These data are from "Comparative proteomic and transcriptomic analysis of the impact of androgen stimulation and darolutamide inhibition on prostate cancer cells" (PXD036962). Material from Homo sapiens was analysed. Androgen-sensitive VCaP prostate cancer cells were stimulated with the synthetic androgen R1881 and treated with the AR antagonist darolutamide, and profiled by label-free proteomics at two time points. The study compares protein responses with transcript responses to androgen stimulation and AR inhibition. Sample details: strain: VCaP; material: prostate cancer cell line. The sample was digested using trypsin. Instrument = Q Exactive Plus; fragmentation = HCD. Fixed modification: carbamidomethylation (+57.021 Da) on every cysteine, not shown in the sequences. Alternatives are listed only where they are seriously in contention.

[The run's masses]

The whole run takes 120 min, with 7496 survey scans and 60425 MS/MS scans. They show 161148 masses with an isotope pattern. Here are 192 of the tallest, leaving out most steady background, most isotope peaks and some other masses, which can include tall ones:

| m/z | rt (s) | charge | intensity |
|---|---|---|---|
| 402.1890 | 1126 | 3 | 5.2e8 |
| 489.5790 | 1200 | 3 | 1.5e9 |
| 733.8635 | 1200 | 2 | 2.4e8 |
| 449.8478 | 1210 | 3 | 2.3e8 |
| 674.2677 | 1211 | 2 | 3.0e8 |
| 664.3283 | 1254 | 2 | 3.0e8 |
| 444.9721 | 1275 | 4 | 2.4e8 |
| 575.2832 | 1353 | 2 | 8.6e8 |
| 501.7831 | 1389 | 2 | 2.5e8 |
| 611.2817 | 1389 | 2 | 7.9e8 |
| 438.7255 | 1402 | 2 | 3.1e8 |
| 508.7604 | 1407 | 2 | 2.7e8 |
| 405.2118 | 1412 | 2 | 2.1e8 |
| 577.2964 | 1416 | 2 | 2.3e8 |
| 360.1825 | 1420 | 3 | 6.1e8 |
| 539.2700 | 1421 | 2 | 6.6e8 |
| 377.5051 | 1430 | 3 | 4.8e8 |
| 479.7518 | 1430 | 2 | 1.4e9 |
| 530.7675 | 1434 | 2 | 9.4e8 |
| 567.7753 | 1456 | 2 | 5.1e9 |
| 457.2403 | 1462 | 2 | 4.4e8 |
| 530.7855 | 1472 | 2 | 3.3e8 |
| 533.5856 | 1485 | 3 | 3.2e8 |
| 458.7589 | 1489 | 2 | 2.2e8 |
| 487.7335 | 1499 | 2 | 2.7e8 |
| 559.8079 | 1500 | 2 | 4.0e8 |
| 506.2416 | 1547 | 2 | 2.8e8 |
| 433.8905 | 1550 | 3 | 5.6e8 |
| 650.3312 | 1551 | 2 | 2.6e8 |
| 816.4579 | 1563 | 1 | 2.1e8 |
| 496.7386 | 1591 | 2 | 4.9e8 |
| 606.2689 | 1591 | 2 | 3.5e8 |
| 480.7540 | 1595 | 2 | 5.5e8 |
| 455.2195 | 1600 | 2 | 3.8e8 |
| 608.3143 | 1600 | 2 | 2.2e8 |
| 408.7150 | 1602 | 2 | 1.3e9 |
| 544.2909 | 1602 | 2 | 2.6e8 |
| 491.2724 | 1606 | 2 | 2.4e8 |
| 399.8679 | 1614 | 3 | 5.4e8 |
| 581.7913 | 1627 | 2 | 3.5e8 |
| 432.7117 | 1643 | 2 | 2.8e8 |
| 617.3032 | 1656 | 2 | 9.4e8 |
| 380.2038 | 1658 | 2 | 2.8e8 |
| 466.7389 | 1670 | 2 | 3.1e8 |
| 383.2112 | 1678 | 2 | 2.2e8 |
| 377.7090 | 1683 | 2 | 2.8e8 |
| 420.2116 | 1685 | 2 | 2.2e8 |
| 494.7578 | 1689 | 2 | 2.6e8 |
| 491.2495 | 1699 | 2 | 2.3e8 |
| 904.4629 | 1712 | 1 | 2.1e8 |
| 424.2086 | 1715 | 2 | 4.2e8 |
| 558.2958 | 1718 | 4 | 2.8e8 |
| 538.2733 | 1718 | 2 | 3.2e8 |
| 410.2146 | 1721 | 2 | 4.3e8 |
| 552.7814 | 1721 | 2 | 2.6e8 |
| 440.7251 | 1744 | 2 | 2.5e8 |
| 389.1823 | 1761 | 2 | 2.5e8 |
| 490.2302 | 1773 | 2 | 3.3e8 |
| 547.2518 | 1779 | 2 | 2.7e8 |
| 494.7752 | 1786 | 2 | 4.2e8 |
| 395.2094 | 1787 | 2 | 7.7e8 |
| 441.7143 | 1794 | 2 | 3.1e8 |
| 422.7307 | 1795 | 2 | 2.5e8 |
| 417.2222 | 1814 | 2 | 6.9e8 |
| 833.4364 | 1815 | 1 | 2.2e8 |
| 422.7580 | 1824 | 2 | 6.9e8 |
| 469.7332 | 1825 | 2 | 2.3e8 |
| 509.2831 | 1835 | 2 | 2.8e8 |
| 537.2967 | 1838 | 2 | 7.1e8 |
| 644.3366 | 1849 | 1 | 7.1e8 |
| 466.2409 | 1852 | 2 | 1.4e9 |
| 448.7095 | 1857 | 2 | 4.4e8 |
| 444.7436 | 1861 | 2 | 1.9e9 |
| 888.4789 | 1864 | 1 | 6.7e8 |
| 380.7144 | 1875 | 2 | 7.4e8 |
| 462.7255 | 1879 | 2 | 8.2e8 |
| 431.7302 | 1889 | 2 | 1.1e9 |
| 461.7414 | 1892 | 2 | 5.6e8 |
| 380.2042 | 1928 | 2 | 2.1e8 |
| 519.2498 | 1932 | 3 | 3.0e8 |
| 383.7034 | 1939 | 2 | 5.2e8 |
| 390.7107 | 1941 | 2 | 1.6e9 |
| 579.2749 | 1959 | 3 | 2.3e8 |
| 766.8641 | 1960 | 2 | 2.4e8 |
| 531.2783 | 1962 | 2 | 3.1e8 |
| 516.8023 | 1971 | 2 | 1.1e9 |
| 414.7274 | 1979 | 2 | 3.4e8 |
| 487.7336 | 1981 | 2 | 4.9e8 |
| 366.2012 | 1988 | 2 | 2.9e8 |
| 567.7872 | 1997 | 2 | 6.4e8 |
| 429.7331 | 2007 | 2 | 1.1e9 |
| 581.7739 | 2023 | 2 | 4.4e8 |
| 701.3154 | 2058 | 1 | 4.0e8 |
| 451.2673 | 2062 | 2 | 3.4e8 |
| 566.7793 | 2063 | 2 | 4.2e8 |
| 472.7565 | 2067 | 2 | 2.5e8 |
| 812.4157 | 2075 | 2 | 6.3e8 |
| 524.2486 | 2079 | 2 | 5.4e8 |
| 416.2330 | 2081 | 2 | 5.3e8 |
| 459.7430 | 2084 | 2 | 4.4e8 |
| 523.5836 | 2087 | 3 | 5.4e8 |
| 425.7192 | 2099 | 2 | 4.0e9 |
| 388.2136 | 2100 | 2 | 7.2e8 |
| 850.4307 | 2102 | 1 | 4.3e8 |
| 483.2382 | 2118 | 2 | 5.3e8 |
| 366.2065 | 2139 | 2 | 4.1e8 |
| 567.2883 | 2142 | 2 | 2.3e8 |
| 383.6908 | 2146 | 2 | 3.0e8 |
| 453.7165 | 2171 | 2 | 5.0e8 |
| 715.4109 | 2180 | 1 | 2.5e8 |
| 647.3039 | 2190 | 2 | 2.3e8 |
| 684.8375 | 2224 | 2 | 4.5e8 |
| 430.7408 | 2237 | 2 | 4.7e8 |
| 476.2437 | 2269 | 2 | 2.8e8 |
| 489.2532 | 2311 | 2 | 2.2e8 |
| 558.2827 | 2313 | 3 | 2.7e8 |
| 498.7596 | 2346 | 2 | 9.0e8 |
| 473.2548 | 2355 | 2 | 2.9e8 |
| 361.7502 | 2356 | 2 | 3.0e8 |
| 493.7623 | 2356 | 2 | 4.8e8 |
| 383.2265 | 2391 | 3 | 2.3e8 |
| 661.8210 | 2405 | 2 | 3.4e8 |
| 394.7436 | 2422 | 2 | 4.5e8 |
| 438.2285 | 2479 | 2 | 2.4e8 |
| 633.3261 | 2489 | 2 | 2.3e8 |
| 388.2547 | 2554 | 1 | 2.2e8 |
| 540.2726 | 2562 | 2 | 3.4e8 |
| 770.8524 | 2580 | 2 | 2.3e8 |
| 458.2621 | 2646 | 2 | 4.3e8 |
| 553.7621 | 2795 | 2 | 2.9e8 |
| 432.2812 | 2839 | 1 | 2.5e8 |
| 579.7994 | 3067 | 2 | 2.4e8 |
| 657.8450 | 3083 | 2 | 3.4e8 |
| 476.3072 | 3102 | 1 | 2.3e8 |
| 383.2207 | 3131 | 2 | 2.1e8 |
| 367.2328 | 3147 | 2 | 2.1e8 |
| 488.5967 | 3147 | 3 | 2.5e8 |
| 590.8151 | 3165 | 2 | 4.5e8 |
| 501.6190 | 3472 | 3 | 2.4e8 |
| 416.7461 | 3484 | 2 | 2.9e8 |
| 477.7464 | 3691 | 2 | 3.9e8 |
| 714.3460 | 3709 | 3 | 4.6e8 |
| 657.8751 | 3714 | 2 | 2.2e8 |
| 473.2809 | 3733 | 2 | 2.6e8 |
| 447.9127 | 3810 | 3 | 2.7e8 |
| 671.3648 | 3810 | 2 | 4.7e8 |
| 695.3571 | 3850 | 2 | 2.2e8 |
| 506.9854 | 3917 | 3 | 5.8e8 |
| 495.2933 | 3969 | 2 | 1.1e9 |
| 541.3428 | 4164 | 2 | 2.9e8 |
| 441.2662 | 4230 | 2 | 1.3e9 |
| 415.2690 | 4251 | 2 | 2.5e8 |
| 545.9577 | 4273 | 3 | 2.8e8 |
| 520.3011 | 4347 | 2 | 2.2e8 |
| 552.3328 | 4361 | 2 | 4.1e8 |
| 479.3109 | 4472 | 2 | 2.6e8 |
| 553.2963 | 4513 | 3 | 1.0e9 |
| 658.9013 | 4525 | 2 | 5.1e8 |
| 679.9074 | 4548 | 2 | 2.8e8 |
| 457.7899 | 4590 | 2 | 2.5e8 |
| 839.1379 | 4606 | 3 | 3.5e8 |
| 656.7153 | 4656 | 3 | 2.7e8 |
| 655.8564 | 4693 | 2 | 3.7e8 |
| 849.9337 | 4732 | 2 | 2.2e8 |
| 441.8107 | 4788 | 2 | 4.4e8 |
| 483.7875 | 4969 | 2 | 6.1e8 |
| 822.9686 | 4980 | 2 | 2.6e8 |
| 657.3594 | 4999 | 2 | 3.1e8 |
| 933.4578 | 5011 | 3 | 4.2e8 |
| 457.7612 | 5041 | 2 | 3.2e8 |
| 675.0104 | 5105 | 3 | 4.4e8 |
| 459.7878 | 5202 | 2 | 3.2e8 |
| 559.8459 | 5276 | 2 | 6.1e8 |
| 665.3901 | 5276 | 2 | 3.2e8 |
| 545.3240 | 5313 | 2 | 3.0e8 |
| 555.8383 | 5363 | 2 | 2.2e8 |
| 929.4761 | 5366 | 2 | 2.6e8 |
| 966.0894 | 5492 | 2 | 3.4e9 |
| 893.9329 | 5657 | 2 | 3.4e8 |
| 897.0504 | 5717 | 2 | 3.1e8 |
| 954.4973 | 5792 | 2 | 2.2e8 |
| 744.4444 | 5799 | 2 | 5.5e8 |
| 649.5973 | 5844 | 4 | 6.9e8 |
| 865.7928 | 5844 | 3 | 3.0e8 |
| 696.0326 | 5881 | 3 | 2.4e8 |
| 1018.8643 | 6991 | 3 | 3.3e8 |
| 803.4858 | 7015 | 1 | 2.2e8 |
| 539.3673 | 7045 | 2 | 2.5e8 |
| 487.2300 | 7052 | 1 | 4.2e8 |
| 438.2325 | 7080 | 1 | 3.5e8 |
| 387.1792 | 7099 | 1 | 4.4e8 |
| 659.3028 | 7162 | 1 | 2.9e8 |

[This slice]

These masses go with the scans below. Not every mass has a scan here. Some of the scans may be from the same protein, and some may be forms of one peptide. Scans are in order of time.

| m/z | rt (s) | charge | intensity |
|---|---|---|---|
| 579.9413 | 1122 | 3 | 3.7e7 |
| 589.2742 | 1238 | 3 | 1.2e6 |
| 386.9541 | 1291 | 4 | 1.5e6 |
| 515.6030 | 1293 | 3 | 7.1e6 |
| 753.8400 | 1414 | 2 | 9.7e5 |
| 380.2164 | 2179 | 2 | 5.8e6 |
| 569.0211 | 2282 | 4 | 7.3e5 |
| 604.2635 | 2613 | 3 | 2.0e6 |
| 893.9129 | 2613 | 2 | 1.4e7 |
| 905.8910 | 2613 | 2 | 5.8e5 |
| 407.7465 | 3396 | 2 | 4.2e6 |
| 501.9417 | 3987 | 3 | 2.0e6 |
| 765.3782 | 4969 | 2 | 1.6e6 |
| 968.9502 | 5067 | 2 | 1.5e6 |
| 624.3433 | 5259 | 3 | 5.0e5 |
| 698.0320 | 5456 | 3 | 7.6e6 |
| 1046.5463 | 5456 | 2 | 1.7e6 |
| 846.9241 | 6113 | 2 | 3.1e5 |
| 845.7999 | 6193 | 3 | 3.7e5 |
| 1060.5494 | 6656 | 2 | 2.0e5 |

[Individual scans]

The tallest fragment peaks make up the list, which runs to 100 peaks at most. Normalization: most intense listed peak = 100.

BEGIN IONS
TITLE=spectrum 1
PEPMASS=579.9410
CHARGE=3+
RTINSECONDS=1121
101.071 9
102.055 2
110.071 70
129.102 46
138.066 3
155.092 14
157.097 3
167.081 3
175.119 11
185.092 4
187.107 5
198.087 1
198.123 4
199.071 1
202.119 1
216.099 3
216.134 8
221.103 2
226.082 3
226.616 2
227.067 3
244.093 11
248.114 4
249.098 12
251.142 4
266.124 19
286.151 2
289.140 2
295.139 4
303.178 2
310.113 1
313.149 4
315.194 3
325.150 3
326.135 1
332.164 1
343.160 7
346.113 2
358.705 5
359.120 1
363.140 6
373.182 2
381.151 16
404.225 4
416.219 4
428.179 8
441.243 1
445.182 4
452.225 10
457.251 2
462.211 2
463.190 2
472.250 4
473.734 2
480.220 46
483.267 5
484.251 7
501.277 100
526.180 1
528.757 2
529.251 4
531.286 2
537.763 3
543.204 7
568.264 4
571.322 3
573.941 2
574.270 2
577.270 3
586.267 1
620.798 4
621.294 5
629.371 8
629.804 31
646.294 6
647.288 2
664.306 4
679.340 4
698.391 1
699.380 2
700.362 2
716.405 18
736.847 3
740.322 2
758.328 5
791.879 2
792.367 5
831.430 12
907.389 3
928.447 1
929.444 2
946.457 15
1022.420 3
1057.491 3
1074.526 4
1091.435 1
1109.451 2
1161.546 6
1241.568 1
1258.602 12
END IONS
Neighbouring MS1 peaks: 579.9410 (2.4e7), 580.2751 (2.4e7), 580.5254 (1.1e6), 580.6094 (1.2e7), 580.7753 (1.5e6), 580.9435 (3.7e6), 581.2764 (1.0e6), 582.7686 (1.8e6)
Assignments:
m/z 175.119: y1
m/z 303.178: y2
m/z 404.225: y3
m/z 501.277: y4
m/z 251.142: y4(2+)
m/z 629.371: y5
m/z 716.405: y6
m/z 358.705: y6(2+)
m/z 831.430: y7
m/z 416.219: y7(2+)
m/z 946.457: y8
m/z 473.734: y8(2+)
m/z 537.763: y9(2+)
m/z 1161.546: y10
m/z 1258.602: y11
m/z 629.804: y11(2+)
m/z 679.340: y12(2+)
m/z 736.847: y13(2+)
m/z 266.124: b2
m/z 381.151: b3
m/z 480.220: b4
m/z 577.270: b5
m/z 289.140: b5(2+)
m/z 664.306: b6
m/z 792.367: b7
m/z 907.389: b8
m/z 1022.420: b9
m/z 1109.451: b10
m/z 286.151: y2-17
m/z 483.267: y4-18
m/z 484.251: y4-17
m/z 698.391: y6-18
m/z 699.380: y6-17
m/z 928.447: y8-18
m/z 1057.491: y9-17
m/z 528.757: y9-18(2+)
m/z 529.251: y9-17(2+)
m/z 1241.568: y11-17
m/z 620.798: y11-18(2+)
m/z 621.294: y11-17(2+)
m/z 791.879: y14-18(2+)
m/z 248.114: b2-18
m/z 249.098: b2-17
m/z 363.140: b3-18
m/z 462.211: b4-18
m/z 463.190: b4-17
m/z 646.294: b6-18
m/z 1091.435: b10-18
m/z 452.225: a4
m/z 573.941: prec-18(3+)
m/z 574.270: prec-17(3+)
m/z 157.097: PS-28 internal
m/z 167.081: PS-18 internal
m/z 185.092: PS internal
m/z 198.087: SQ-18 internal
m/z 198.123: SK-18 internal
m/z 216.099: SQ internal
m/z 216.134: SK internal
m/z 244.093: QD internal
m/z 295.139: PSQ-18 internal
m/z 313.149: PSQ internal
m/z 343.160: QDV internal
m/z 359.120: QDD internal
m/z 428.179: PSQD internal
m/z 543.204: PSQDD internal
m/z 101.071: Imm-Q
m/z 110.071: Imm-H
Best match: HQDVPSQDDSKPTQR
P(correct): 99%
Protein: L-aminoadipate-semialdehyde dehydrogenase-phosphopantetheinyl transferase (AASDHPPT, Q9NRN7)

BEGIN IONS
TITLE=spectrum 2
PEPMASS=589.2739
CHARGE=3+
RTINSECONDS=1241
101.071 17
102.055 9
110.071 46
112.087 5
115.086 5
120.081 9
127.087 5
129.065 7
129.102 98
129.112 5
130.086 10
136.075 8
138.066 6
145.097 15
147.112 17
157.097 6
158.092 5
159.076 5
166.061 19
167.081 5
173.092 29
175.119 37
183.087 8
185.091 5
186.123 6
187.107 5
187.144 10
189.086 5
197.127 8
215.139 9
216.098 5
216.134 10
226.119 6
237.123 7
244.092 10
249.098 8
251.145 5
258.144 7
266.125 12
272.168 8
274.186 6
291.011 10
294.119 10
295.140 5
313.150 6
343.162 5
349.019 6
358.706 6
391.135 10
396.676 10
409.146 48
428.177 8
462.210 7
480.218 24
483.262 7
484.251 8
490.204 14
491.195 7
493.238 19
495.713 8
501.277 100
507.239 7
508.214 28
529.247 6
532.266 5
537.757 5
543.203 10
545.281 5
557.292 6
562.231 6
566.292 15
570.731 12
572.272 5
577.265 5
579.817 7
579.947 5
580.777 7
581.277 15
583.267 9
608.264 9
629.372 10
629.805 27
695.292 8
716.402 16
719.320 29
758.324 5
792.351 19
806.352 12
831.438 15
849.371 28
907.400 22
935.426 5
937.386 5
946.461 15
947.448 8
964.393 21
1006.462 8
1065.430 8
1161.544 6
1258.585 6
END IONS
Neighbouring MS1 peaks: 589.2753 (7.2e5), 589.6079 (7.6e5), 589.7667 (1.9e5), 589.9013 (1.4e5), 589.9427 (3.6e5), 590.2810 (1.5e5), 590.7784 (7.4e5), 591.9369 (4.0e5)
Against scan 1, the neutral mass is about 28.00 Da heavier. The peaks in common include scan 1's y6, y6(2+), y7, y8, y9(2+), y10, y11 and y11(2+). Shifted by that mass: scan 1's b2 to 294.119, b3 to 409.146, b4 to 508.214.
Assignments:
m/z 175.119: y1
m/z 501.277: y4
m/z 251.145: y4(2+)
m/z 629.372: y5
m/z 716.402: y6
m/z 358.706: y6(2+)
m/z 831.438: y7
m/z 946.461: y8
m/z 537.757: y9(2+)
m/z 1161.544: y10
m/z 581.277: y10(2+)
m/z 1258.585: y11
m/z 629.805: y11(2+)
m/z 166.061: b1
m/z 294.119: b2
m/z 409.146: b3
m/z 508.214: b4
m/z 158.092: y1-17
m/z 483.262: y4-18
m/z 484.251: y4-17
m/z 529.247: y9-17(2+)
m/z 572.272: y10-18(2+)
m/z 391.135: b3-18
m/z 490.204: b4-18
m/z 138.066: a1
m/z 266.125: a2
m/z 480.218: a4
m/z 583.267: prec-18(3+)
m/z 295.140: PSQ-18 internal
m/z 313.150: PSQ internal
m/z 343.162: QDV internal
m/z 428.177: PSQD internal
m/z 543.203: PSQDD internal
m/z 101.071: Imm-Q
m/z 110.071: Imm-H
m/z 112.087: Imm-R-17
m/z 129.112: Imm-R
Best match: [Formyl]-HQDVPSQDDSKPTQR
P(correct): 90%
Protein: L-aminoadipate-semialdehyde dehydrogenase-phosphopantetheinyl transferase (AASDHPPT, Q9NRN7)

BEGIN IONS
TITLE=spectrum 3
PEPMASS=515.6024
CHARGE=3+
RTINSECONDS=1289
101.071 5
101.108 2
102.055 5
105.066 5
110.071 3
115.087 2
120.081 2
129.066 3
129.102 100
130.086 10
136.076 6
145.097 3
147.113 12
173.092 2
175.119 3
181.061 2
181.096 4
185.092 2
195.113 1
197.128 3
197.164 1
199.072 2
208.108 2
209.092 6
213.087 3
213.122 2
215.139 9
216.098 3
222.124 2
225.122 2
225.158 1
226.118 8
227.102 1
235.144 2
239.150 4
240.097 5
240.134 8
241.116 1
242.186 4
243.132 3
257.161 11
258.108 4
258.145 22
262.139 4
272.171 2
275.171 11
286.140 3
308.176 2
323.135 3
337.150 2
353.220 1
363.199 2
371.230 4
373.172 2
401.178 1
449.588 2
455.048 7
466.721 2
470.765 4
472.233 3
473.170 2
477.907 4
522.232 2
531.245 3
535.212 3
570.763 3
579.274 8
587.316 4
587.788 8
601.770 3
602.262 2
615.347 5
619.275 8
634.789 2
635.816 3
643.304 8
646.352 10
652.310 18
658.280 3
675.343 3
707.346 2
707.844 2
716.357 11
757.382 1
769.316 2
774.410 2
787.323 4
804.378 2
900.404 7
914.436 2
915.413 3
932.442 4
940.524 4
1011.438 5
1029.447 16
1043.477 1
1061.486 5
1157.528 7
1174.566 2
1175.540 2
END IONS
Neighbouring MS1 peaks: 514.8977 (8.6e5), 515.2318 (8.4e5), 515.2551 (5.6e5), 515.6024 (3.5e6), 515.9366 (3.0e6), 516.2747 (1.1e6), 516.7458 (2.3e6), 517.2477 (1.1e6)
Assignments:
m/z 147.113: y1
m/z 275.171: y2
m/z 675.343: y5
m/z 804.378: y6
m/z 932.442: y7
m/z 466.721: y7(2+)
m/z 1061.486: y8
m/z 531.245: y8(2+)
m/z 1174.566: y9
m/z 587.788: y9(2+)
m/z 652.310: y10(2+)
m/z 716.357: y11(2+)
m/z 477.907: y11(3+)
m/z 242.186: b2
m/z 371.230: b3
m/z 635.816: b10(2+)
m/z 129.102: y1-18
m/z 130.086: y1-17
m/z 257.161: y2-18
m/z 258.145: y2-17
m/z 373.172: y3-17
m/z 914.436: y7-18
m/z 915.413: y7-17
m/z 1043.477: y8-18
m/z 579.274: y9-17(2+)
m/z 643.304: y10-18(2+)
m/z 707.346: y11-18(2+)
m/z 707.844: y11-17(2+)
m/z 225.158: b2-17
m/z 353.220: b3-18
m/z 401.178: RED internal
m/z 101.071: Imm-Q
m/z 101.108: Imm-K
m/z 102.055: Imm-E
Best match: IKELEQEREDQK
P(correct): 99%
Protein: Survival of motor neuron-related-splicing factor 30 (SMNDC1, O75940)

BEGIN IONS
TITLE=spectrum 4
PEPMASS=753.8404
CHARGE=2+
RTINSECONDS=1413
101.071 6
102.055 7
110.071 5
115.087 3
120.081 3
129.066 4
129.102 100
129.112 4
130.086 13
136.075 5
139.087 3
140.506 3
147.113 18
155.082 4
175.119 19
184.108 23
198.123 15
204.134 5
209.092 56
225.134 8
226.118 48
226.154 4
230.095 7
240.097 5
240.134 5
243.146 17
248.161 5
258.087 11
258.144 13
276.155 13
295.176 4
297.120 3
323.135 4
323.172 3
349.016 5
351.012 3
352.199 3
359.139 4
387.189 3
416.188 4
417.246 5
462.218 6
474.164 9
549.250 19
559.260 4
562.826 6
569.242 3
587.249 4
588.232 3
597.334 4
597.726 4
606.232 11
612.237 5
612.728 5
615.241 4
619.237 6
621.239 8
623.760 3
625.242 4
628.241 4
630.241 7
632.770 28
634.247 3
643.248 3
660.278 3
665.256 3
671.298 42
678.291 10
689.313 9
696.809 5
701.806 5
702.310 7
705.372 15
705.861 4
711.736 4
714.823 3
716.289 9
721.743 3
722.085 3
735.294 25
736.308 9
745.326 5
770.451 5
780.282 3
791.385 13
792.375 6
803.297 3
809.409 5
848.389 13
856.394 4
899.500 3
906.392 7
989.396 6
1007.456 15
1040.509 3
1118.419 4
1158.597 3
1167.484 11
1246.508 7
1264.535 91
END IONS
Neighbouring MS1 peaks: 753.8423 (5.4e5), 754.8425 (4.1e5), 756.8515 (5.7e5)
Assignments:
m/z 147.113: y1
m/z 276.155: y2
m/z 462.218: y4
m/z 549.250: y5
m/z 678.291: y6
m/z 791.385: y7
m/z 906.392: y8
m/z 1007.456: y9
m/z 1167.484: y10
m/z 1264.535: y11
m/z 632.770: y11(2+)
m/z 696.809: y12(2+)
m/z 243.146: b2
m/z 716.289: b6
m/z 129.102: y1-18
m/z 130.086: y1-17
m/z 258.144: y2-18
m/z 387.189: y3-18
m/z 660.278: y6-18
m/z 1246.508: y11-18
m/z 623.760: y11-18(2+)
m/z 225.134: b2-18
m/z 226.118: b2-17
m/z 323.172: b3-17
m/z 745.326: prec-17(2+)
m/z 359.139: PCT internal
m/z 474.164: PCTD internal
m/z 587.249: PCTDL internal
m/z 102.055: Imm-E
Best match: NKPCTDLESGEEK
P(correct): 99%
Protein: N-acetylneuraminate (7)9-O-acetyltransferase (CASD1, Q96PB1)

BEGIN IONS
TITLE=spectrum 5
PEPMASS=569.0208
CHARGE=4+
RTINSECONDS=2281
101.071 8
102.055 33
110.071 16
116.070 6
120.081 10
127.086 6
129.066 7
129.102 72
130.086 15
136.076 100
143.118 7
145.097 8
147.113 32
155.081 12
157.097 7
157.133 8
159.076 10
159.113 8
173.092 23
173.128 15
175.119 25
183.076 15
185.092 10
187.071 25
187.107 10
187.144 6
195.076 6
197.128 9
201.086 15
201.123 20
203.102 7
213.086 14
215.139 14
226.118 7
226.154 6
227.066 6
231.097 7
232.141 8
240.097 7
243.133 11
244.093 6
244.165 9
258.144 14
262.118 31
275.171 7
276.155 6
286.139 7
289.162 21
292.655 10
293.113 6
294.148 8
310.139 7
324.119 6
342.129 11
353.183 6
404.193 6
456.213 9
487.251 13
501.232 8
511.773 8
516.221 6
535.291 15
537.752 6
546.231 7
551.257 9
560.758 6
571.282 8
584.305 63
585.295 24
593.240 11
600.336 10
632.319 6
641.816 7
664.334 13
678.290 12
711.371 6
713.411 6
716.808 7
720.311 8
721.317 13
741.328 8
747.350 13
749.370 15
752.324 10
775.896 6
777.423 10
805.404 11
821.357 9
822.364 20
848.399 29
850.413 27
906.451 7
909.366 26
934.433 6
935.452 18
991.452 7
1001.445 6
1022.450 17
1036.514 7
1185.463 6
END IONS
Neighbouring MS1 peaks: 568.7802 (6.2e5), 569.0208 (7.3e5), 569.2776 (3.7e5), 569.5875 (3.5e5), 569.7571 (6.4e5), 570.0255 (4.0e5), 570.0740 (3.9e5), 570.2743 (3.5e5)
Assignments:
m/z 147.113: y1
m/z 275.171: y2
m/z 584.305: y5
m/z 292.655: y5(2+)
m/z 487.251: b4
m/z 1001.445: b10
m/z 501.232: b10(2+)
m/z 641.816: b13(2+)
m/z 129.102: y1-18
m/z 130.086: y1-17
m/z 258.144: y2-17
m/z 226.118: b2-18
m/z 342.129: b3-17
m/z 244.093: GEG internal
m/z 310.139: DPP internal
m/z 101.071: Imm-Q
m/z 102.055: Imm-E
m/z 136.076: Imm-Y
Best match: KN[Deamidated]DKEAAGEGPALYEDPPDQK
P(correct): 75%
Protein: DNA repair nuclease/redox regulator APEX1 (APEX1, P27695), if the peptide is right

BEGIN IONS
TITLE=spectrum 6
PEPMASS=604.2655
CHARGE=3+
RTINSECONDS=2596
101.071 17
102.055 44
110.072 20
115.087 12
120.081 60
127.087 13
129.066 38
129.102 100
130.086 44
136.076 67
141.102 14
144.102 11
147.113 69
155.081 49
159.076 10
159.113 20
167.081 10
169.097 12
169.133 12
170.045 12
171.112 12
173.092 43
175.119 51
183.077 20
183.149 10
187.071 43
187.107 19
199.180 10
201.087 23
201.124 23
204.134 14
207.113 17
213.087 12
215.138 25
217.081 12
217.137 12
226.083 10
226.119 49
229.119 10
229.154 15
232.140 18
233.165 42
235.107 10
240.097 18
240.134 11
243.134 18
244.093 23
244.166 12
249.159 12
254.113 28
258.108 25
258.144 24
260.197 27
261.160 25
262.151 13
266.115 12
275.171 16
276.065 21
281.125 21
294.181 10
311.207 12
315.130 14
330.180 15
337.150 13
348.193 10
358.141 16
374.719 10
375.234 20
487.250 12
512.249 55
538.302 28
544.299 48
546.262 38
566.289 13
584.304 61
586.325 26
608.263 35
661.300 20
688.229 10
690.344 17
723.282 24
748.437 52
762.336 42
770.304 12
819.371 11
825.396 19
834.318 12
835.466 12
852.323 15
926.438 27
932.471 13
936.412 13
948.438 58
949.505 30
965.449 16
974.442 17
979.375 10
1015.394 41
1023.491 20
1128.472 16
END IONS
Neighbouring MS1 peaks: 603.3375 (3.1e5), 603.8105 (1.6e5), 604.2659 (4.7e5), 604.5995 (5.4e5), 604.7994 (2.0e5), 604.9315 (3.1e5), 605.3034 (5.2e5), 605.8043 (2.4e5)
Assignments:
m/z 147.113: y1
m/z 275.171: y2
m/z 487.250: y4
m/z 584.304: y5
m/z 723.282: y6
m/z 852.323: y7
m/z 1015.394: y8
m/z 1128.472: y9
m/z 201.087: b2
m/z 129.102: y1-18
m/z 130.086: y1-17
m/z 258.144: y2-17
m/z 566.289: y5-18
m/z 834.318: y7-18
m/z 183.077: b2-18
m/z 254.113: b3-18
m/z 102.055: a1
m/z 173.092: a2
m/z 226.083: GEG-18 internal
m/z 226.119: GPA internal
m/z 240.097: AGE-18 internal
m/z 244.093: GEG internal
m/z 258.108: AGE internal
m/z 315.130: AGEG internal
m/z 348.193: ALY internal
m/z 101.071: Imm-Q
m/z 136.076: Imm-Y
Best match: EAAGEGPALYEDPPDQK plus an aluminium ion in place of three protons (+23.958 Da), site not determined
P(correct): 90%
Protein: DNA repair nuclease/redox regulator APEX1 (APEX1, P27695)

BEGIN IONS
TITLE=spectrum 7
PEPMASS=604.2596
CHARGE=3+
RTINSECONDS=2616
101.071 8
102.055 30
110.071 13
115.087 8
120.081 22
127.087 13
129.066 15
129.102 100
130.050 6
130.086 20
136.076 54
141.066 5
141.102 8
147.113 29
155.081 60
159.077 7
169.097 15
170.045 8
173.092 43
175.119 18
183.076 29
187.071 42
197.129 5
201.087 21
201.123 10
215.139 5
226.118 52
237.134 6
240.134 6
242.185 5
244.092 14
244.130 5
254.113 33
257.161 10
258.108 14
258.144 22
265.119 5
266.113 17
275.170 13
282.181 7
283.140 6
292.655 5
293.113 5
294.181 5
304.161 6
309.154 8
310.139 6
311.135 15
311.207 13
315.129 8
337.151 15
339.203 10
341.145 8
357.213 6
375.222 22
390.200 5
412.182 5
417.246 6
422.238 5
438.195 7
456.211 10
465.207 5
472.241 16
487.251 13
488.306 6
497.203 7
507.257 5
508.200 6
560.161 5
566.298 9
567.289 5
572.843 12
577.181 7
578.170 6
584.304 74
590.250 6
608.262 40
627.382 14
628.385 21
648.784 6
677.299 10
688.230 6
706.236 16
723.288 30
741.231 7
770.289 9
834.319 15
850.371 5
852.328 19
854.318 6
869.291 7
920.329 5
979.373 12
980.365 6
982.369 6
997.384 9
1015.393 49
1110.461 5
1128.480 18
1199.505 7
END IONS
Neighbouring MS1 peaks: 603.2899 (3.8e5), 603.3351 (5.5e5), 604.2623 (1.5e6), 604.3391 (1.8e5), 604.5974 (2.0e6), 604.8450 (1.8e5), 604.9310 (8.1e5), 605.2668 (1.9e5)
Same precursor as scan 6 and at about the same time. Recurring here: that scan's y1, y2, y4, y5, y6, y7, y8 and y9.
Assignments:
m/z 147.113: y1
m/z 275.170: y2
m/z 390.200: y3
m/z 487.251: y4
m/z 244.130: y4(2+)
m/z 584.304: y5
m/z 292.655: y5(2+)
m/z 723.288: y6
m/z 852.328: y7
m/z 1015.393: y8
m/z 508.200: y8(2+)
m/z 1128.480: y9
m/z 1199.505: y10
m/z 648.784: y11(2+)
m/z 677.299: y12(2+)
m/z 201.087: b2
m/z 129.102: y1-18
m/z 130.086: y1-17
m/z 257.161: y2-18
m/z 258.144: y2-17
m/z 566.298: y5-18
m/z 834.319: y7-18
m/z 997.384: y8-18
m/z 1110.461: y9-18
m/z 183.076: b2-18
m/z 254.113: b3-18
m/z 311.135: b4-18
m/z 497.203: b6-18
m/z 102.055: a1
m/z 173.092: a2
m/z 127.087: GP-28 internal
m/z 129.066: AG internal
m/z 141.102: PA-28 internal
m/z 155.081: GP internal
m/z 159.077: GE-28 internal
m/z 169.097: PA internal
m/z 187.071: GE internal
m/z 226.118: GPA internal
m/z 244.092: DQ internal
m/z 258.108: AGE internal
m/z 265.119: YE-28 internal
m/z 282.181: PAL internal
m/z 293.113: YE internal
m/z 310.139: PPD internal
m/z 315.129: AGEG internal
m/z 339.203: GPAL internal
m/z 341.145: PDQ internal
m/z 438.195: PPDQ internal
m/z 101.071: Imm-Q
m/z 136.076: Imm-Y
Best match: EAAGEGPALYEDPPDQK with an aluminium ion in place of three protons (+23.958 Da); the site is not settled
P(correct): 90%
Protein: DNA repair nuclease/redox regulator APEX1 (APEX1, P27695)

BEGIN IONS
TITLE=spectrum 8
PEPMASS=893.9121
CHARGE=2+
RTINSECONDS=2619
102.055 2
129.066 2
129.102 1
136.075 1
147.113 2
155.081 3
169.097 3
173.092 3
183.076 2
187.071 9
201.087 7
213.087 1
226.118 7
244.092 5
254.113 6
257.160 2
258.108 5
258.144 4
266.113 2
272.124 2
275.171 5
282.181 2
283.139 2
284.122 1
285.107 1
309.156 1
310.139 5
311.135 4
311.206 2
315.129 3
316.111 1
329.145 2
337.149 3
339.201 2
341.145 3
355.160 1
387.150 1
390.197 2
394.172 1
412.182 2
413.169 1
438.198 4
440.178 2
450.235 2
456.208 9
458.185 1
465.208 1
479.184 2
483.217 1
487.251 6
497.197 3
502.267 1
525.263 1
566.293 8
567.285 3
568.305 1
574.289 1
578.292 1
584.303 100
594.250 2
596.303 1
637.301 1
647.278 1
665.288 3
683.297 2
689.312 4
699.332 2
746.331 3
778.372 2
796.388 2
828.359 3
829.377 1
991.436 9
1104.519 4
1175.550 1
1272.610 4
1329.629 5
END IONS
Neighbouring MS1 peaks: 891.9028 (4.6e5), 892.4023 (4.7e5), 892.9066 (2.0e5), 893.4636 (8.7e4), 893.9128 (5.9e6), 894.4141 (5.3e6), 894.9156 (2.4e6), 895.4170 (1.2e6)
Against scan 7, the neutral mass is about 23.95 Da lighter. Recurring here: scan 7's b2, y1, y2, y3, y4 and y5. Shifted by that mass: scan 7's y6 to 699.332, y8 to 991.436, y9 to 1104.519, y10 to 1175.550.
Assignments:
m/z 147.113: y1
m/z 275.171: y2
m/z 390.197: y3
m/z 487.251: y4
m/z 584.303: y5
m/z 699.332: y6
m/z 991.436: y8
m/z 1104.519: y9
m/z 1175.550: y10
m/z 1272.610: y11
m/z 1329.629: y12
m/z 201.087: b2
m/z 272.124: b3
m/z 329.145: b4
m/z 458.185: b5
m/z 683.297: b8
m/z 796.388: b9
m/z 129.102: y1-18
m/z 257.160: y2-18
m/z 258.144: y2-17
m/z 566.293: y5-18
m/z 183.076: b2-18
m/z 254.113: b3-18
m/z 311.135: b4-18
m/z 440.178: b5-18
m/z 497.197: b6-18
m/z 594.250: b7-18
m/z 665.288: b8-18
m/z 778.372: b9-18
m/z 102.055: a1
m/z 173.092: a2
m/z 129.066: AG internal
m/z 155.081: GP internal
m/z 169.097: PA internal
m/z 187.071: GE internal
m/z 213.087: DP internal
m/z 226.118: GPA internal
m/z 244.092: DQ internal
m/z 258.108: AGE internal
m/z 266.113: EGP-18 internal
m/z 282.181: PAL internal
m/z 284.122: EGP internal
m/z 310.139: DPP internal
m/z 315.129: AGEG internal
m/z 339.201: GPAL internal
m/z 341.145: PDQ internal
m/z 355.160: EGPA internal
m/z 438.198: PPDQ internal
m/z 574.289: PALYE internal
m/z 689.312: PALYED internal
m/z 136.075: Imm-Y
Best match: EAAGEGPALYEDPPDQK
P(correct): 99%
Protein: DNA repair nuclease/redox regulator APEX1 (APEX1, P27695)

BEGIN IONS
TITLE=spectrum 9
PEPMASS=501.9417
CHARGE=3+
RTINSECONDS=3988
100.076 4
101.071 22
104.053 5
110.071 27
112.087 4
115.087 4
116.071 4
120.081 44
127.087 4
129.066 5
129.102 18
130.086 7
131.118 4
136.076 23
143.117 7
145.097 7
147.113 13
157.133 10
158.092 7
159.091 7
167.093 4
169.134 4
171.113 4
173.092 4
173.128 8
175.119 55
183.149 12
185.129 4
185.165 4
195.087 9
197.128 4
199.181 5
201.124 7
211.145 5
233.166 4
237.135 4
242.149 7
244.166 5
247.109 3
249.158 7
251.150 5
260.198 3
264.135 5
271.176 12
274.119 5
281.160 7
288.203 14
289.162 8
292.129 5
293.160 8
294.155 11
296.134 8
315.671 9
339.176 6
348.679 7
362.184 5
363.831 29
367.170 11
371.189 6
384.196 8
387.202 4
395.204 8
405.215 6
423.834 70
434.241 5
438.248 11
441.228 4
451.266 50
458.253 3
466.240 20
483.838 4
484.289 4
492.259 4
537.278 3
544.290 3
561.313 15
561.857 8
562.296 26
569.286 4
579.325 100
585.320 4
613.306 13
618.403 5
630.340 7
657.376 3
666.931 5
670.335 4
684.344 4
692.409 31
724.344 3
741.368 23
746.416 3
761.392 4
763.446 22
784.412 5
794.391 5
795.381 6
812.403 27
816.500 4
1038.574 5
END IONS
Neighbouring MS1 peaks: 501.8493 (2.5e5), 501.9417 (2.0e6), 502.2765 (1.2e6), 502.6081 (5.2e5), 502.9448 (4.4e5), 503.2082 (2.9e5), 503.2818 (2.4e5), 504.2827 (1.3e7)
Assignments:
m/z 175.119: y1
m/z 288.203: y2
m/z 451.266: y3
m/z 579.325: y4
m/z 692.409: y5
m/z 763.446: y6
m/z 1038.574: y8
m/z 173.092: b2
m/z 367.170: b4
m/z 466.240: b5
m/z 613.306: b6
m/z 741.368: b7
m/z 371.189: b7(2+)
m/z 812.403: b8
m/z 158.092: y1-17
m/z 271.176: y2-17
m/z 434.241: y3-17
m/z 561.313: y4-18
m/z 562.296: y4-17
m/z 746.416: y6-17
m/z 724.344: b7-17
m/z 362.184: b7-18(2+)
m/z 794.391: b8-18
m/z 795.381: b8-17
m/z 145.097: a2
m/z 339.176: a4
m/z 438.248: a5
m/z 784.412: a8
m/z 157.133: AL-28 internal
m/z 167.093: GH-28 internal
m/z 185.129: AL internal
m/z 195.087: GH internal
m/z 237.135: HV internal
m/z 242.149: LQ internal
m/z 264.135: QY-28 internal
m/z 292.129: QY internal
m/z 294.155: GHV internal
m/z 296.134: TGH internal
m/z 395.204: TGHV internal
m/z 405.215: LQY internal
m/z 441.228: GHVF internal
m/z 101.071: Imm-Q
m/z 110.071: Imm-H
m/z 112.087: Imm-R-17
m/z 120.081: Imm-F
m/z 136.076: Imm-Y
Best match: ATGHVFQALQYLR
P(correct): 99%
Protein: TATA-binding protein-associated factor 172 (BTAF1, O14981)

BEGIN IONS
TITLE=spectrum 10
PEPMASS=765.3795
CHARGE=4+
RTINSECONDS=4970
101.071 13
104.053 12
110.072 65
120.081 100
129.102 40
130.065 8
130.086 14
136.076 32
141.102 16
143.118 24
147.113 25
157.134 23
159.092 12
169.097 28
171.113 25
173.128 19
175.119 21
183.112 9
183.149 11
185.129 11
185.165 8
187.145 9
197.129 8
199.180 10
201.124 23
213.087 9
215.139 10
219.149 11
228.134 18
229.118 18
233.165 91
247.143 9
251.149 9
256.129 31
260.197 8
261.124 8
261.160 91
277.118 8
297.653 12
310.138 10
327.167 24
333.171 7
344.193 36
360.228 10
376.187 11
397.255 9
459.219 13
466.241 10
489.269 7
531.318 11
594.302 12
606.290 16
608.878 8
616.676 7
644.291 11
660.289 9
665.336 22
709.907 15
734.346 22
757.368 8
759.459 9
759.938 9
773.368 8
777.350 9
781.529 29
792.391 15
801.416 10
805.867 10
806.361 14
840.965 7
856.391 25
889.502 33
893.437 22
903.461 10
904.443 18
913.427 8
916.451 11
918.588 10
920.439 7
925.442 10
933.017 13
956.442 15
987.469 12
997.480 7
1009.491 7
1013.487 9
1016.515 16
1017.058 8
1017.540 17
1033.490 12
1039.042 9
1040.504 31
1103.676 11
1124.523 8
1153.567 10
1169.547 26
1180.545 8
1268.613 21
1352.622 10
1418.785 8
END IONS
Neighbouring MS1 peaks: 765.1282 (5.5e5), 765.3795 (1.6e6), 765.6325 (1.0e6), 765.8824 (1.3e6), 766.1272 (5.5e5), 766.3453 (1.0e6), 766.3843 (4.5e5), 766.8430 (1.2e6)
Assignments:
m/z 147.113: y1
m/z 260.197: y2
m/z 397.255: y3
m/z 801.416: y6
m/z 987.469: y8
m/z 1124.523: y9
m/z 1352.622: y11
m/z 777.350: y13(2+)
m/z 805.867: y14(2+)
m/z 856.391: y15(2+)
m/z 956.442: y17(2+)
m/z 925.442: y26(3+)
m/z 171.113: b2
m/z 129.102: y1-18
m/z 130.086: y1-17
m/z 1169.547: y22-17(2+)
m/z 916.451: b10-18
m/z 1016.515: b11-17
m/z 143.118: a2
m/z 104.053: Imm-M
m/z 110.072: Imm-H
m/z 120.081: Imm-F
m/z 159.092: Imm-W
m/z 806.361: y14(2+)+i
Best match: AVLNFSASGSVISLTGSNPMHDASMWHLK at M+1
P(correct): 85%
Protein: Threonine synthase-like 1 (THNSL1, Q8IYQ7)

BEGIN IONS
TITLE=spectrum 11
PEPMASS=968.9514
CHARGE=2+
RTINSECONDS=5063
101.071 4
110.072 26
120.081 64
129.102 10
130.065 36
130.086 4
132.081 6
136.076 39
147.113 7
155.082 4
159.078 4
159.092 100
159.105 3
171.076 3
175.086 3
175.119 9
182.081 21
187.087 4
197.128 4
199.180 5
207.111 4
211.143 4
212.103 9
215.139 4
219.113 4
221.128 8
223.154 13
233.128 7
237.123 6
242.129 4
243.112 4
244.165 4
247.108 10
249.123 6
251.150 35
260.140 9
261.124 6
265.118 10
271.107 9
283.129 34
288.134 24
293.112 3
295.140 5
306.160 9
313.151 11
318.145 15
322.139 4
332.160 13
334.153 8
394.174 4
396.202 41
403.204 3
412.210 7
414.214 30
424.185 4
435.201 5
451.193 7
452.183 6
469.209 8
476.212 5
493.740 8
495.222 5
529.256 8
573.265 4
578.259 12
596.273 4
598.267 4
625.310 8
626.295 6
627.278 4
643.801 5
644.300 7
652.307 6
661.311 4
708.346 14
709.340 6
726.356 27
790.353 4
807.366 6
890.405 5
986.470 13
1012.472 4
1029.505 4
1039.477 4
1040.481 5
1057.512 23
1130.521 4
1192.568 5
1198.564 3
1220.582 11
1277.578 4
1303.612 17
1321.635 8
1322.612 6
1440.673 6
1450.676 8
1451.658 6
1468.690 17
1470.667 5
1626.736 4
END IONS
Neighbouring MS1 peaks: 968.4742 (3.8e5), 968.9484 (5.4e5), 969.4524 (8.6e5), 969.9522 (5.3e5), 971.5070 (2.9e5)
Assignments:
m/z 182.081: y1
m/z 283.129: y2
m/z 469.209: y3
m/z 251.150: b2
m/z 414.214: b3
m/z 625.310: b5
m/z 726.356: b6
m/z 412.210: b7(2+)
m/z 986.470: b8
m/z 493.740: b8(2+)
m/z 1057.512: b9
m/z 529.256: b9(2+)
m/z 1220.582: b10
m/z 1321.635: b11
m/z 661.311: b11(2+)
m/z 1468.690: b12
m/z 265.118: y2-18
m/z 451.193: y3-18
m/z 598.267: y4-18
m/z 396.202: b3-18
m/z 708.346: b6-18
m/z 403.204: b7-18(2+)
m/z 1040.481: b9-17
m/z 1303.612: b11-18
m/z 652.307: b11-18(2+)
m/z 1450.676: b12-18
m/z 1451.658: b12-17
m/z 223.154: a2
m/z 212.103: PN internal
m/z 221.128: TF-28 internal
m/z 233.128: YP-28 internal
m/z 249.123: TF internal
m/z 260.140: WT-28 internal
m/z 261.124: YP internal
m/z 288.134: WT internal
m/z 295.140: PNT-18 internal
m/z 306.160: FW-28 internal
m/z 313.151: PNT internal
m/z 332.160: PYA internal
m/z 334.153: FW internal
m/z 435.201: TFW internal
m/z 476.212: YPNT internal
m/z 495.222: PYAY internal
m/z 573.265: PNTPY internal
m/z 596.273: PYAYT internal
m/z 644.300: PNTPYA internal
m/z 110.072: Imm-H
m/z 120.081: Imm-F
m/z 136.076: Imm-Y
m/z 159.092: Imm-W
Best match: HLYPNTPYAYTFWTY
P(correct): 99%
Protein: DNA repair nuclease/redox regulator APEX1 (APEX1, P27695)

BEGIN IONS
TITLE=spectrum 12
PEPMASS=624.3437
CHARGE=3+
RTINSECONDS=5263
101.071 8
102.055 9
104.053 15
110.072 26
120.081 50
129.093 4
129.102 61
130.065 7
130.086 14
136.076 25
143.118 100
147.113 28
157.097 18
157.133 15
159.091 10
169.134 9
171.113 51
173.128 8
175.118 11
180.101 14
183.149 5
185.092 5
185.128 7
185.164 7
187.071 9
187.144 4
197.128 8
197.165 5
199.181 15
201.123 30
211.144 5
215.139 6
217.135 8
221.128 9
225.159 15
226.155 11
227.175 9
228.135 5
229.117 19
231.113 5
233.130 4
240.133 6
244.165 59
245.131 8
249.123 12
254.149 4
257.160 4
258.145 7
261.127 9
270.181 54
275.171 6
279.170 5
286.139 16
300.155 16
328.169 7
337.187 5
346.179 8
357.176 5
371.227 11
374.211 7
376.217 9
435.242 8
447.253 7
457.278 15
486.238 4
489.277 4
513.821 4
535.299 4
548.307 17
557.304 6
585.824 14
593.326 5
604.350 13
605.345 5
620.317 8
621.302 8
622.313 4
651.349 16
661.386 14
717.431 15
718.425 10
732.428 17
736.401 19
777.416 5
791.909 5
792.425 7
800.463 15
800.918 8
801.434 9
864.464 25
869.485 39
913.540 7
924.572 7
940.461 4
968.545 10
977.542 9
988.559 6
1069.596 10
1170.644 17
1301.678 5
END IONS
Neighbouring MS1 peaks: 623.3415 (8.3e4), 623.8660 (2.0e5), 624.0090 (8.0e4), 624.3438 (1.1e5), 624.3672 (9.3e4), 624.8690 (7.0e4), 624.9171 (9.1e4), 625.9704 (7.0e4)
Assignments: none made
Best match: none found

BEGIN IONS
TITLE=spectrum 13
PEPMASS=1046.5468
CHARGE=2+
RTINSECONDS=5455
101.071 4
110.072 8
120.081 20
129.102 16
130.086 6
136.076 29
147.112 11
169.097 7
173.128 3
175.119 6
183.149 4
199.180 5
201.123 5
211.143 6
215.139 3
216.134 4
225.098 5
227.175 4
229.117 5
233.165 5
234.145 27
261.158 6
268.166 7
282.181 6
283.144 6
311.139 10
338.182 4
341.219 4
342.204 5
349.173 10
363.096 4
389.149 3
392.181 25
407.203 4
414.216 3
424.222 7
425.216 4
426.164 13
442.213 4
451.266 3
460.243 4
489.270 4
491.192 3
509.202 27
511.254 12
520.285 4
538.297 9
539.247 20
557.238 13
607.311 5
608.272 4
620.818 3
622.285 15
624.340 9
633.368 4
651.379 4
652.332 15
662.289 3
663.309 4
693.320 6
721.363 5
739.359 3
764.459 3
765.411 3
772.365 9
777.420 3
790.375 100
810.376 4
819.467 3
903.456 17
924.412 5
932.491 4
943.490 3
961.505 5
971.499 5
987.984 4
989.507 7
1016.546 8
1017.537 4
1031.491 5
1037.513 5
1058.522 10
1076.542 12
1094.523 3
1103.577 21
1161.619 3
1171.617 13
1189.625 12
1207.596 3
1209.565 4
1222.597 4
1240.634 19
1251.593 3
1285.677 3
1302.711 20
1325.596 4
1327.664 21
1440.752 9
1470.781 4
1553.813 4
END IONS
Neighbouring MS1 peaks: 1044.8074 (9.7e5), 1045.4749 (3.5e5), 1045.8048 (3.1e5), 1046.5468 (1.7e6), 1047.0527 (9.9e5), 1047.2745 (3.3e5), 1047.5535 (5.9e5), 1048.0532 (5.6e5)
Assignments:
m/z 147.112: y1
m/z 234.145: y2
m/z 349.173: y3
m/z 509.202: y4
m/z 622.285: y5
m/z 693.320: y6
m/z 790.375: y7
m/z 903.456: y8
m/z 1016.546: y9
m/z 1103.577: y10
m/z 1240.634: y11
m/z 620.818: y11(2+)
m/z 1327.664: y12
m/z 1440.752: y13
m/z 1553.813: y14
m/z 777.420: y14(2+)
m/z 932.491: y16(2+)
m/z 229.117: b2
m/z 392.181: b3
m/z 539.247: b4
m/z 652.332: b5
m/z 765.411: b6
m/z 989.507: b8
m/z 1076.542: b9
m/z 1189.625: b10
m/z 1302.711: b11
m/z 1470.781: b13
m/z 129.102: y1-18
m/z 130.086: y1-17
m/z 216.134: y2-18
m/z 491.192: y4-18
m/z 772.365: y7-18
m/z 971.499: b8-18
m/z 1058.522: b9-18
m/z 1171.617: b10-18
m/z 201.123: a2
m/z 511.254: a4
m/z 624.340: a5
m/z 169.097: PA internal
m/z 183.149: LP-28 internal
m/z 199.180: LL-28 internal
m/z 211.143: LP internal
m/z 225.098: SH internal
m/z 227.175: LL internal
m/z 233.165: FL-28 internal
m/z 261.158: FL internal
m/z 282.181: LPA internal
m/z 283.144: YF-28 internal
m/z 311.139: YF internal
m/z 338.182: LSH internal
m/z 363.096: CDS internal
m/z 389.149: LCD internal
m/z 424.222: YFL internal
m/z 425.216: LSHS internal
m/z 426.164: DYF internal
m/z 442.213: PALC internal
m/z 451.266: LLSH internal
m/z 557.238: PALCD internal
m/z 110.072: Imm-H
m/z 120.081: Imm-F
m/z 136.076: Imm-Y
Best match: LDYFLLSHSLLPALCDSK
P(correct): 99%
Protein: DNA repair nuclease/redox regulator APEX1 (APEX1, P27695)

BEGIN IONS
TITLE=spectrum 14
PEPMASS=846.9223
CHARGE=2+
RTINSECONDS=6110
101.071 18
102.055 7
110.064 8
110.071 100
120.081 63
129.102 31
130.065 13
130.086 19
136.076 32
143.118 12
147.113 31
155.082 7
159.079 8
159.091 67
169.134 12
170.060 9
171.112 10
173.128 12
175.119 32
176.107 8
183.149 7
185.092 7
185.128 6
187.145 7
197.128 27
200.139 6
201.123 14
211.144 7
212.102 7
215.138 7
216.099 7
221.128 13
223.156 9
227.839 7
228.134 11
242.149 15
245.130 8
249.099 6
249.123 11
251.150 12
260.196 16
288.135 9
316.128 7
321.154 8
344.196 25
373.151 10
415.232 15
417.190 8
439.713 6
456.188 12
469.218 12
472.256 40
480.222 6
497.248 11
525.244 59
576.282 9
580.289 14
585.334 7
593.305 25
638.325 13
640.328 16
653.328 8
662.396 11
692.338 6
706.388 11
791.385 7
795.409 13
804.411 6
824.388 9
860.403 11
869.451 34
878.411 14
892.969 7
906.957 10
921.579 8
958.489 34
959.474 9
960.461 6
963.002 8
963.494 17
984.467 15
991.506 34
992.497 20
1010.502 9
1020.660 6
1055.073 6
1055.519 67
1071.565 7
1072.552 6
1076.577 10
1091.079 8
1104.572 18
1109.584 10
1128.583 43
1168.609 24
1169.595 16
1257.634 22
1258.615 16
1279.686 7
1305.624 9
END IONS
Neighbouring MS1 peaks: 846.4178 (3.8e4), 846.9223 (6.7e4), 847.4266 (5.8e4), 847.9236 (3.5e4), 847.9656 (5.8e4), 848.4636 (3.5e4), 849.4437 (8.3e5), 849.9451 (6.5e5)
Assignments:
m/z 175.119: y1
m/z 469.218: y3
m/z 795.409: y6
m/z 958.489: y7
m/z 1071.565: y8
m/z 1128.583: y9
m/z 1257.634: y10
m/z 249.123: b2
m/z 321.154: y2-17
m/z 417.190: b3-18
m/z 221.128: a2
m/z 373.151: WEG internal
m/z 102.055: Imm-E
m/z 120.081: Imm-F
m/z 136.076: Imm-Y
m/z 159.091: Imm-W
Best match: FTWEGLYNVLMYR at M+1
P(correct): 95%
Protein: Ubiquitin carboxyl-terminal hydrolase 11 (USP11, P51784)

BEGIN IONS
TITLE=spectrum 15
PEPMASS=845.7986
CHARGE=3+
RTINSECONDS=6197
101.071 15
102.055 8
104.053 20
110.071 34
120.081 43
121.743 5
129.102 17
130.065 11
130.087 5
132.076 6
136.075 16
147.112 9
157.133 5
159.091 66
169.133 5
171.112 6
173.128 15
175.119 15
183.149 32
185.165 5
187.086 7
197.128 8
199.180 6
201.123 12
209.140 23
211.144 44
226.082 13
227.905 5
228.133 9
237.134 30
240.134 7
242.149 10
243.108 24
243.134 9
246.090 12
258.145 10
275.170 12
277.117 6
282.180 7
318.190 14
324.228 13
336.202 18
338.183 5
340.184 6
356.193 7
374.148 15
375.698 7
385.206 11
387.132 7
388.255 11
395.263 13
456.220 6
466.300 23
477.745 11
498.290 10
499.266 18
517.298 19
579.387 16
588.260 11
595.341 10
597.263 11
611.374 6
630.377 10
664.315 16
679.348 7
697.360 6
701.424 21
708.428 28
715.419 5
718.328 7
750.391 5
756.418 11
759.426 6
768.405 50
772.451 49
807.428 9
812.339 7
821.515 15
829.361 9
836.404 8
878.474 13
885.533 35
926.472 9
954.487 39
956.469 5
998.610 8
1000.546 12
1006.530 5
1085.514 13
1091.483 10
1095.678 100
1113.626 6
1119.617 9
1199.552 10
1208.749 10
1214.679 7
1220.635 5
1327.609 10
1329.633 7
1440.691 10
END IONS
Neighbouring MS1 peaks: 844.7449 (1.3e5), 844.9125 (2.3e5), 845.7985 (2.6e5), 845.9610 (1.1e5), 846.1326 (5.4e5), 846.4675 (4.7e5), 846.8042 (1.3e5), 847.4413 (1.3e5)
Assignments:
m/z 147.112: y1
m/z 275.170: y2
m/z 388.255: y3
m/z 517.298: y4
m/z 630.377: y5
m/z 701.424: y6
m/z 772.451: y7
m/z 885.533: y8
m/z 998.610: y9
m/z 1095.678: y10
m/z 1208.749: y11
m/z 237.134: b2
m/z 336.202: b3
m/z 499.266: b4
m/z 697.360: b6
m/z 768.405: b7
m/z 954.487: b8
m/z 477.745: b8(2+)
m/z 1085.514: b9
m/z 1199.552: b10
m/z 1327.609: b11
m/z 664.315: b11(2+)
m/z 1440.691: b12
m/z 129.102: y1-18
m/z 130.087: y1-17
m/z 258.145: y2-17
m/z 318.190: b3-18
m/z 679.348: b6-18
m/z 340.184: b6-18(2+)
m/z 750.391: b7-18
m/z 375.698: b7-18(2+)
m/z 209.140: a2
m/z 183.149: LP-28 internal
m/z 211.144: LP internal
m/z 242.149: QL internal
m/z 243.108: NQ internal
m/z 243.134: IE internal
m/z 246.090: MN internal
m/z 324.228: LPL internal
m/z 356.193: NQL internal
m/z 374.148: MNQ internal
m/z 385.206: AAIE internal
m/z 395.263: PLLA internal
m/z 456.220: PTAW internal
m/z 466.300: PLLAA internal
m/z 579.387: PLLAAI internal
m/z 101.071: Imm-Q
m/z 102.055: Imm-E
m/z 104.053: Imm-M
m/z 110.071: Imm-H
m/z 136.075: Imm-Y
m/z 159.091: Imm-W
Best match: HVVYPTAWMNQLPLLAAIEIQK
P(correct): 99%
Protein: Biotinidase (BTD, P43251)

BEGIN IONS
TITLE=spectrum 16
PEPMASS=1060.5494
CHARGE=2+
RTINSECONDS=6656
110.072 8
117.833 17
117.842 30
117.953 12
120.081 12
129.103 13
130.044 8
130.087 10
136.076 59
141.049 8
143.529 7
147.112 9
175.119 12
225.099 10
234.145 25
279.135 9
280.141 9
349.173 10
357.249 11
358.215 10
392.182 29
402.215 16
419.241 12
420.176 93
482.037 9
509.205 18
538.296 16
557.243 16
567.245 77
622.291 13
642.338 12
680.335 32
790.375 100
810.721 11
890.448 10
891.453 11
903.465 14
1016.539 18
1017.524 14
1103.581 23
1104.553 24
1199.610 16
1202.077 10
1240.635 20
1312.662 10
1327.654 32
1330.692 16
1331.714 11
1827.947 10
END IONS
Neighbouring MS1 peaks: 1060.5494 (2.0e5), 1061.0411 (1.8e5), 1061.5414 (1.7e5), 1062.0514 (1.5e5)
Against scan 13, this peptide measures about 28.01 Da heavier. Shared peaks include that scan's y4, y5, y7, y8, y9, y10, y11 and y12. Shifted by that mass: scan 13's b3 to 420.176, b4 to 567.245, b5 to 680.335, b8 to 1017.524, b9 to 1104.553.
Assignments:
m/z 147.112: y1
m/z 234.145: y2
m/z 349.173: y3
m/z 509.205: y4
m/z 622.291: y5
m/z 790.375: y7
m/z 903.465: y8
m/z 1016.539: y9
m/z 1103.581: y10
m/z 1240.635: y11
m/z 1327.654: y12
m/z 420.176: b3
m/z 567.245: b4
m/z 680.335: b5
m/z 1017.524: b8
m/z 1104.553: b9
m/z 1330.692: b11
m/z 129.103: y1-18
m/z 130.087: y1-17
m/z 1199.610: b10-18
m/z 392.182: a3
m/z 225.099: SH internal
m/z 557.243: PALCD internal
m/z 110.072: Imm-H
m/z 120.081: Imm-F
m/z 136.076: Imm-Y
Best match: [Formyl]-LDYFLLSHSLLPALCDSK
P(correct): 90%
Protein: DNA repair nuclease/redox regulator APEX1 (APEX1, P27695)

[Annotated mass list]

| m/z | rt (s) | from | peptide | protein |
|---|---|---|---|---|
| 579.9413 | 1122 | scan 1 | HQDVPSQDDSKPTQR | AASDHPPT |
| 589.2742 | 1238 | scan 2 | [Formyl]-HQDVPSQDDSKPTQR | AASDHPPT |
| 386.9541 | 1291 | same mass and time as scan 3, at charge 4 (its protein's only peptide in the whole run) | IKELEQEREDQK | SMNDC1 (rests on one peptide) |
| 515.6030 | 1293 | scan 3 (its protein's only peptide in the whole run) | IKELEQEREDQK | SMNDC1 (rests on one peptide) |
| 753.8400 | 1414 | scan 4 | NKPCTDLESGEEK | CASD1 |
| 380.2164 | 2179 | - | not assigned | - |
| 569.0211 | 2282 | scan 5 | KN[Deamidated]DKEAAGEGPALYEDPPDQK (uncertain) | APEX1, if the peptide is right |
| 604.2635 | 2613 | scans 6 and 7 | EAAGEGPALYEDPPDQK with an aluminium ion in place of three protons (+23.958 Da); the site is not settled | APEX1 |
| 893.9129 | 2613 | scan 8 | EAAGEGPALYEDPPDQK | APEX1 |
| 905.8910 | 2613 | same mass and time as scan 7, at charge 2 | EAAGEGPALYEDPPDQK + an aluminium ion in place of three protons (+23.958 Da) (site open) | APEX1 |
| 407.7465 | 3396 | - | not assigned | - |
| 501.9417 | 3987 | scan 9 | ATGHVFQALQYLR | BTAF1 |
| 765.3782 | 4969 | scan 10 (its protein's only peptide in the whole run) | AVLNFSASGSVISLTGSNPMHDASMWHLK at M+1 | THNSL1 (rests on one peptide) |
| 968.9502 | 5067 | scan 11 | HLYPNTPYAYTFWTY | APEX1 |
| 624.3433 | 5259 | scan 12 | not assigned | - |
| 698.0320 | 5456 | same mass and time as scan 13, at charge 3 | LDYFLLSHSLLPALCDSK | APEX1 |
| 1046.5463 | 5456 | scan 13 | LDYFLLSHSLLPALCDSK | APEX1 |
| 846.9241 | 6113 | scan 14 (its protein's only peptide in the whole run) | FTWEGLYNVLMYR at M+1 | USP11 (rests on one peptide) |
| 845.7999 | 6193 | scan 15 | HVVYPTAWMNQLPLLAAIEIQK | BTD |
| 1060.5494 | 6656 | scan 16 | [Formyl]-LDYFLLSHSLLPALCDSK | APEX1 |

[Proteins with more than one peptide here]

- Scans 6, 7, 8, 11, 13 and 16: 3 peptides of DNA repair nuclease/redox regulator APEX1 (APEX1, P27695). These scans cover residues 36-52, 255-269 and 282-299 of its 318 residues. Scan 5 may belong here too.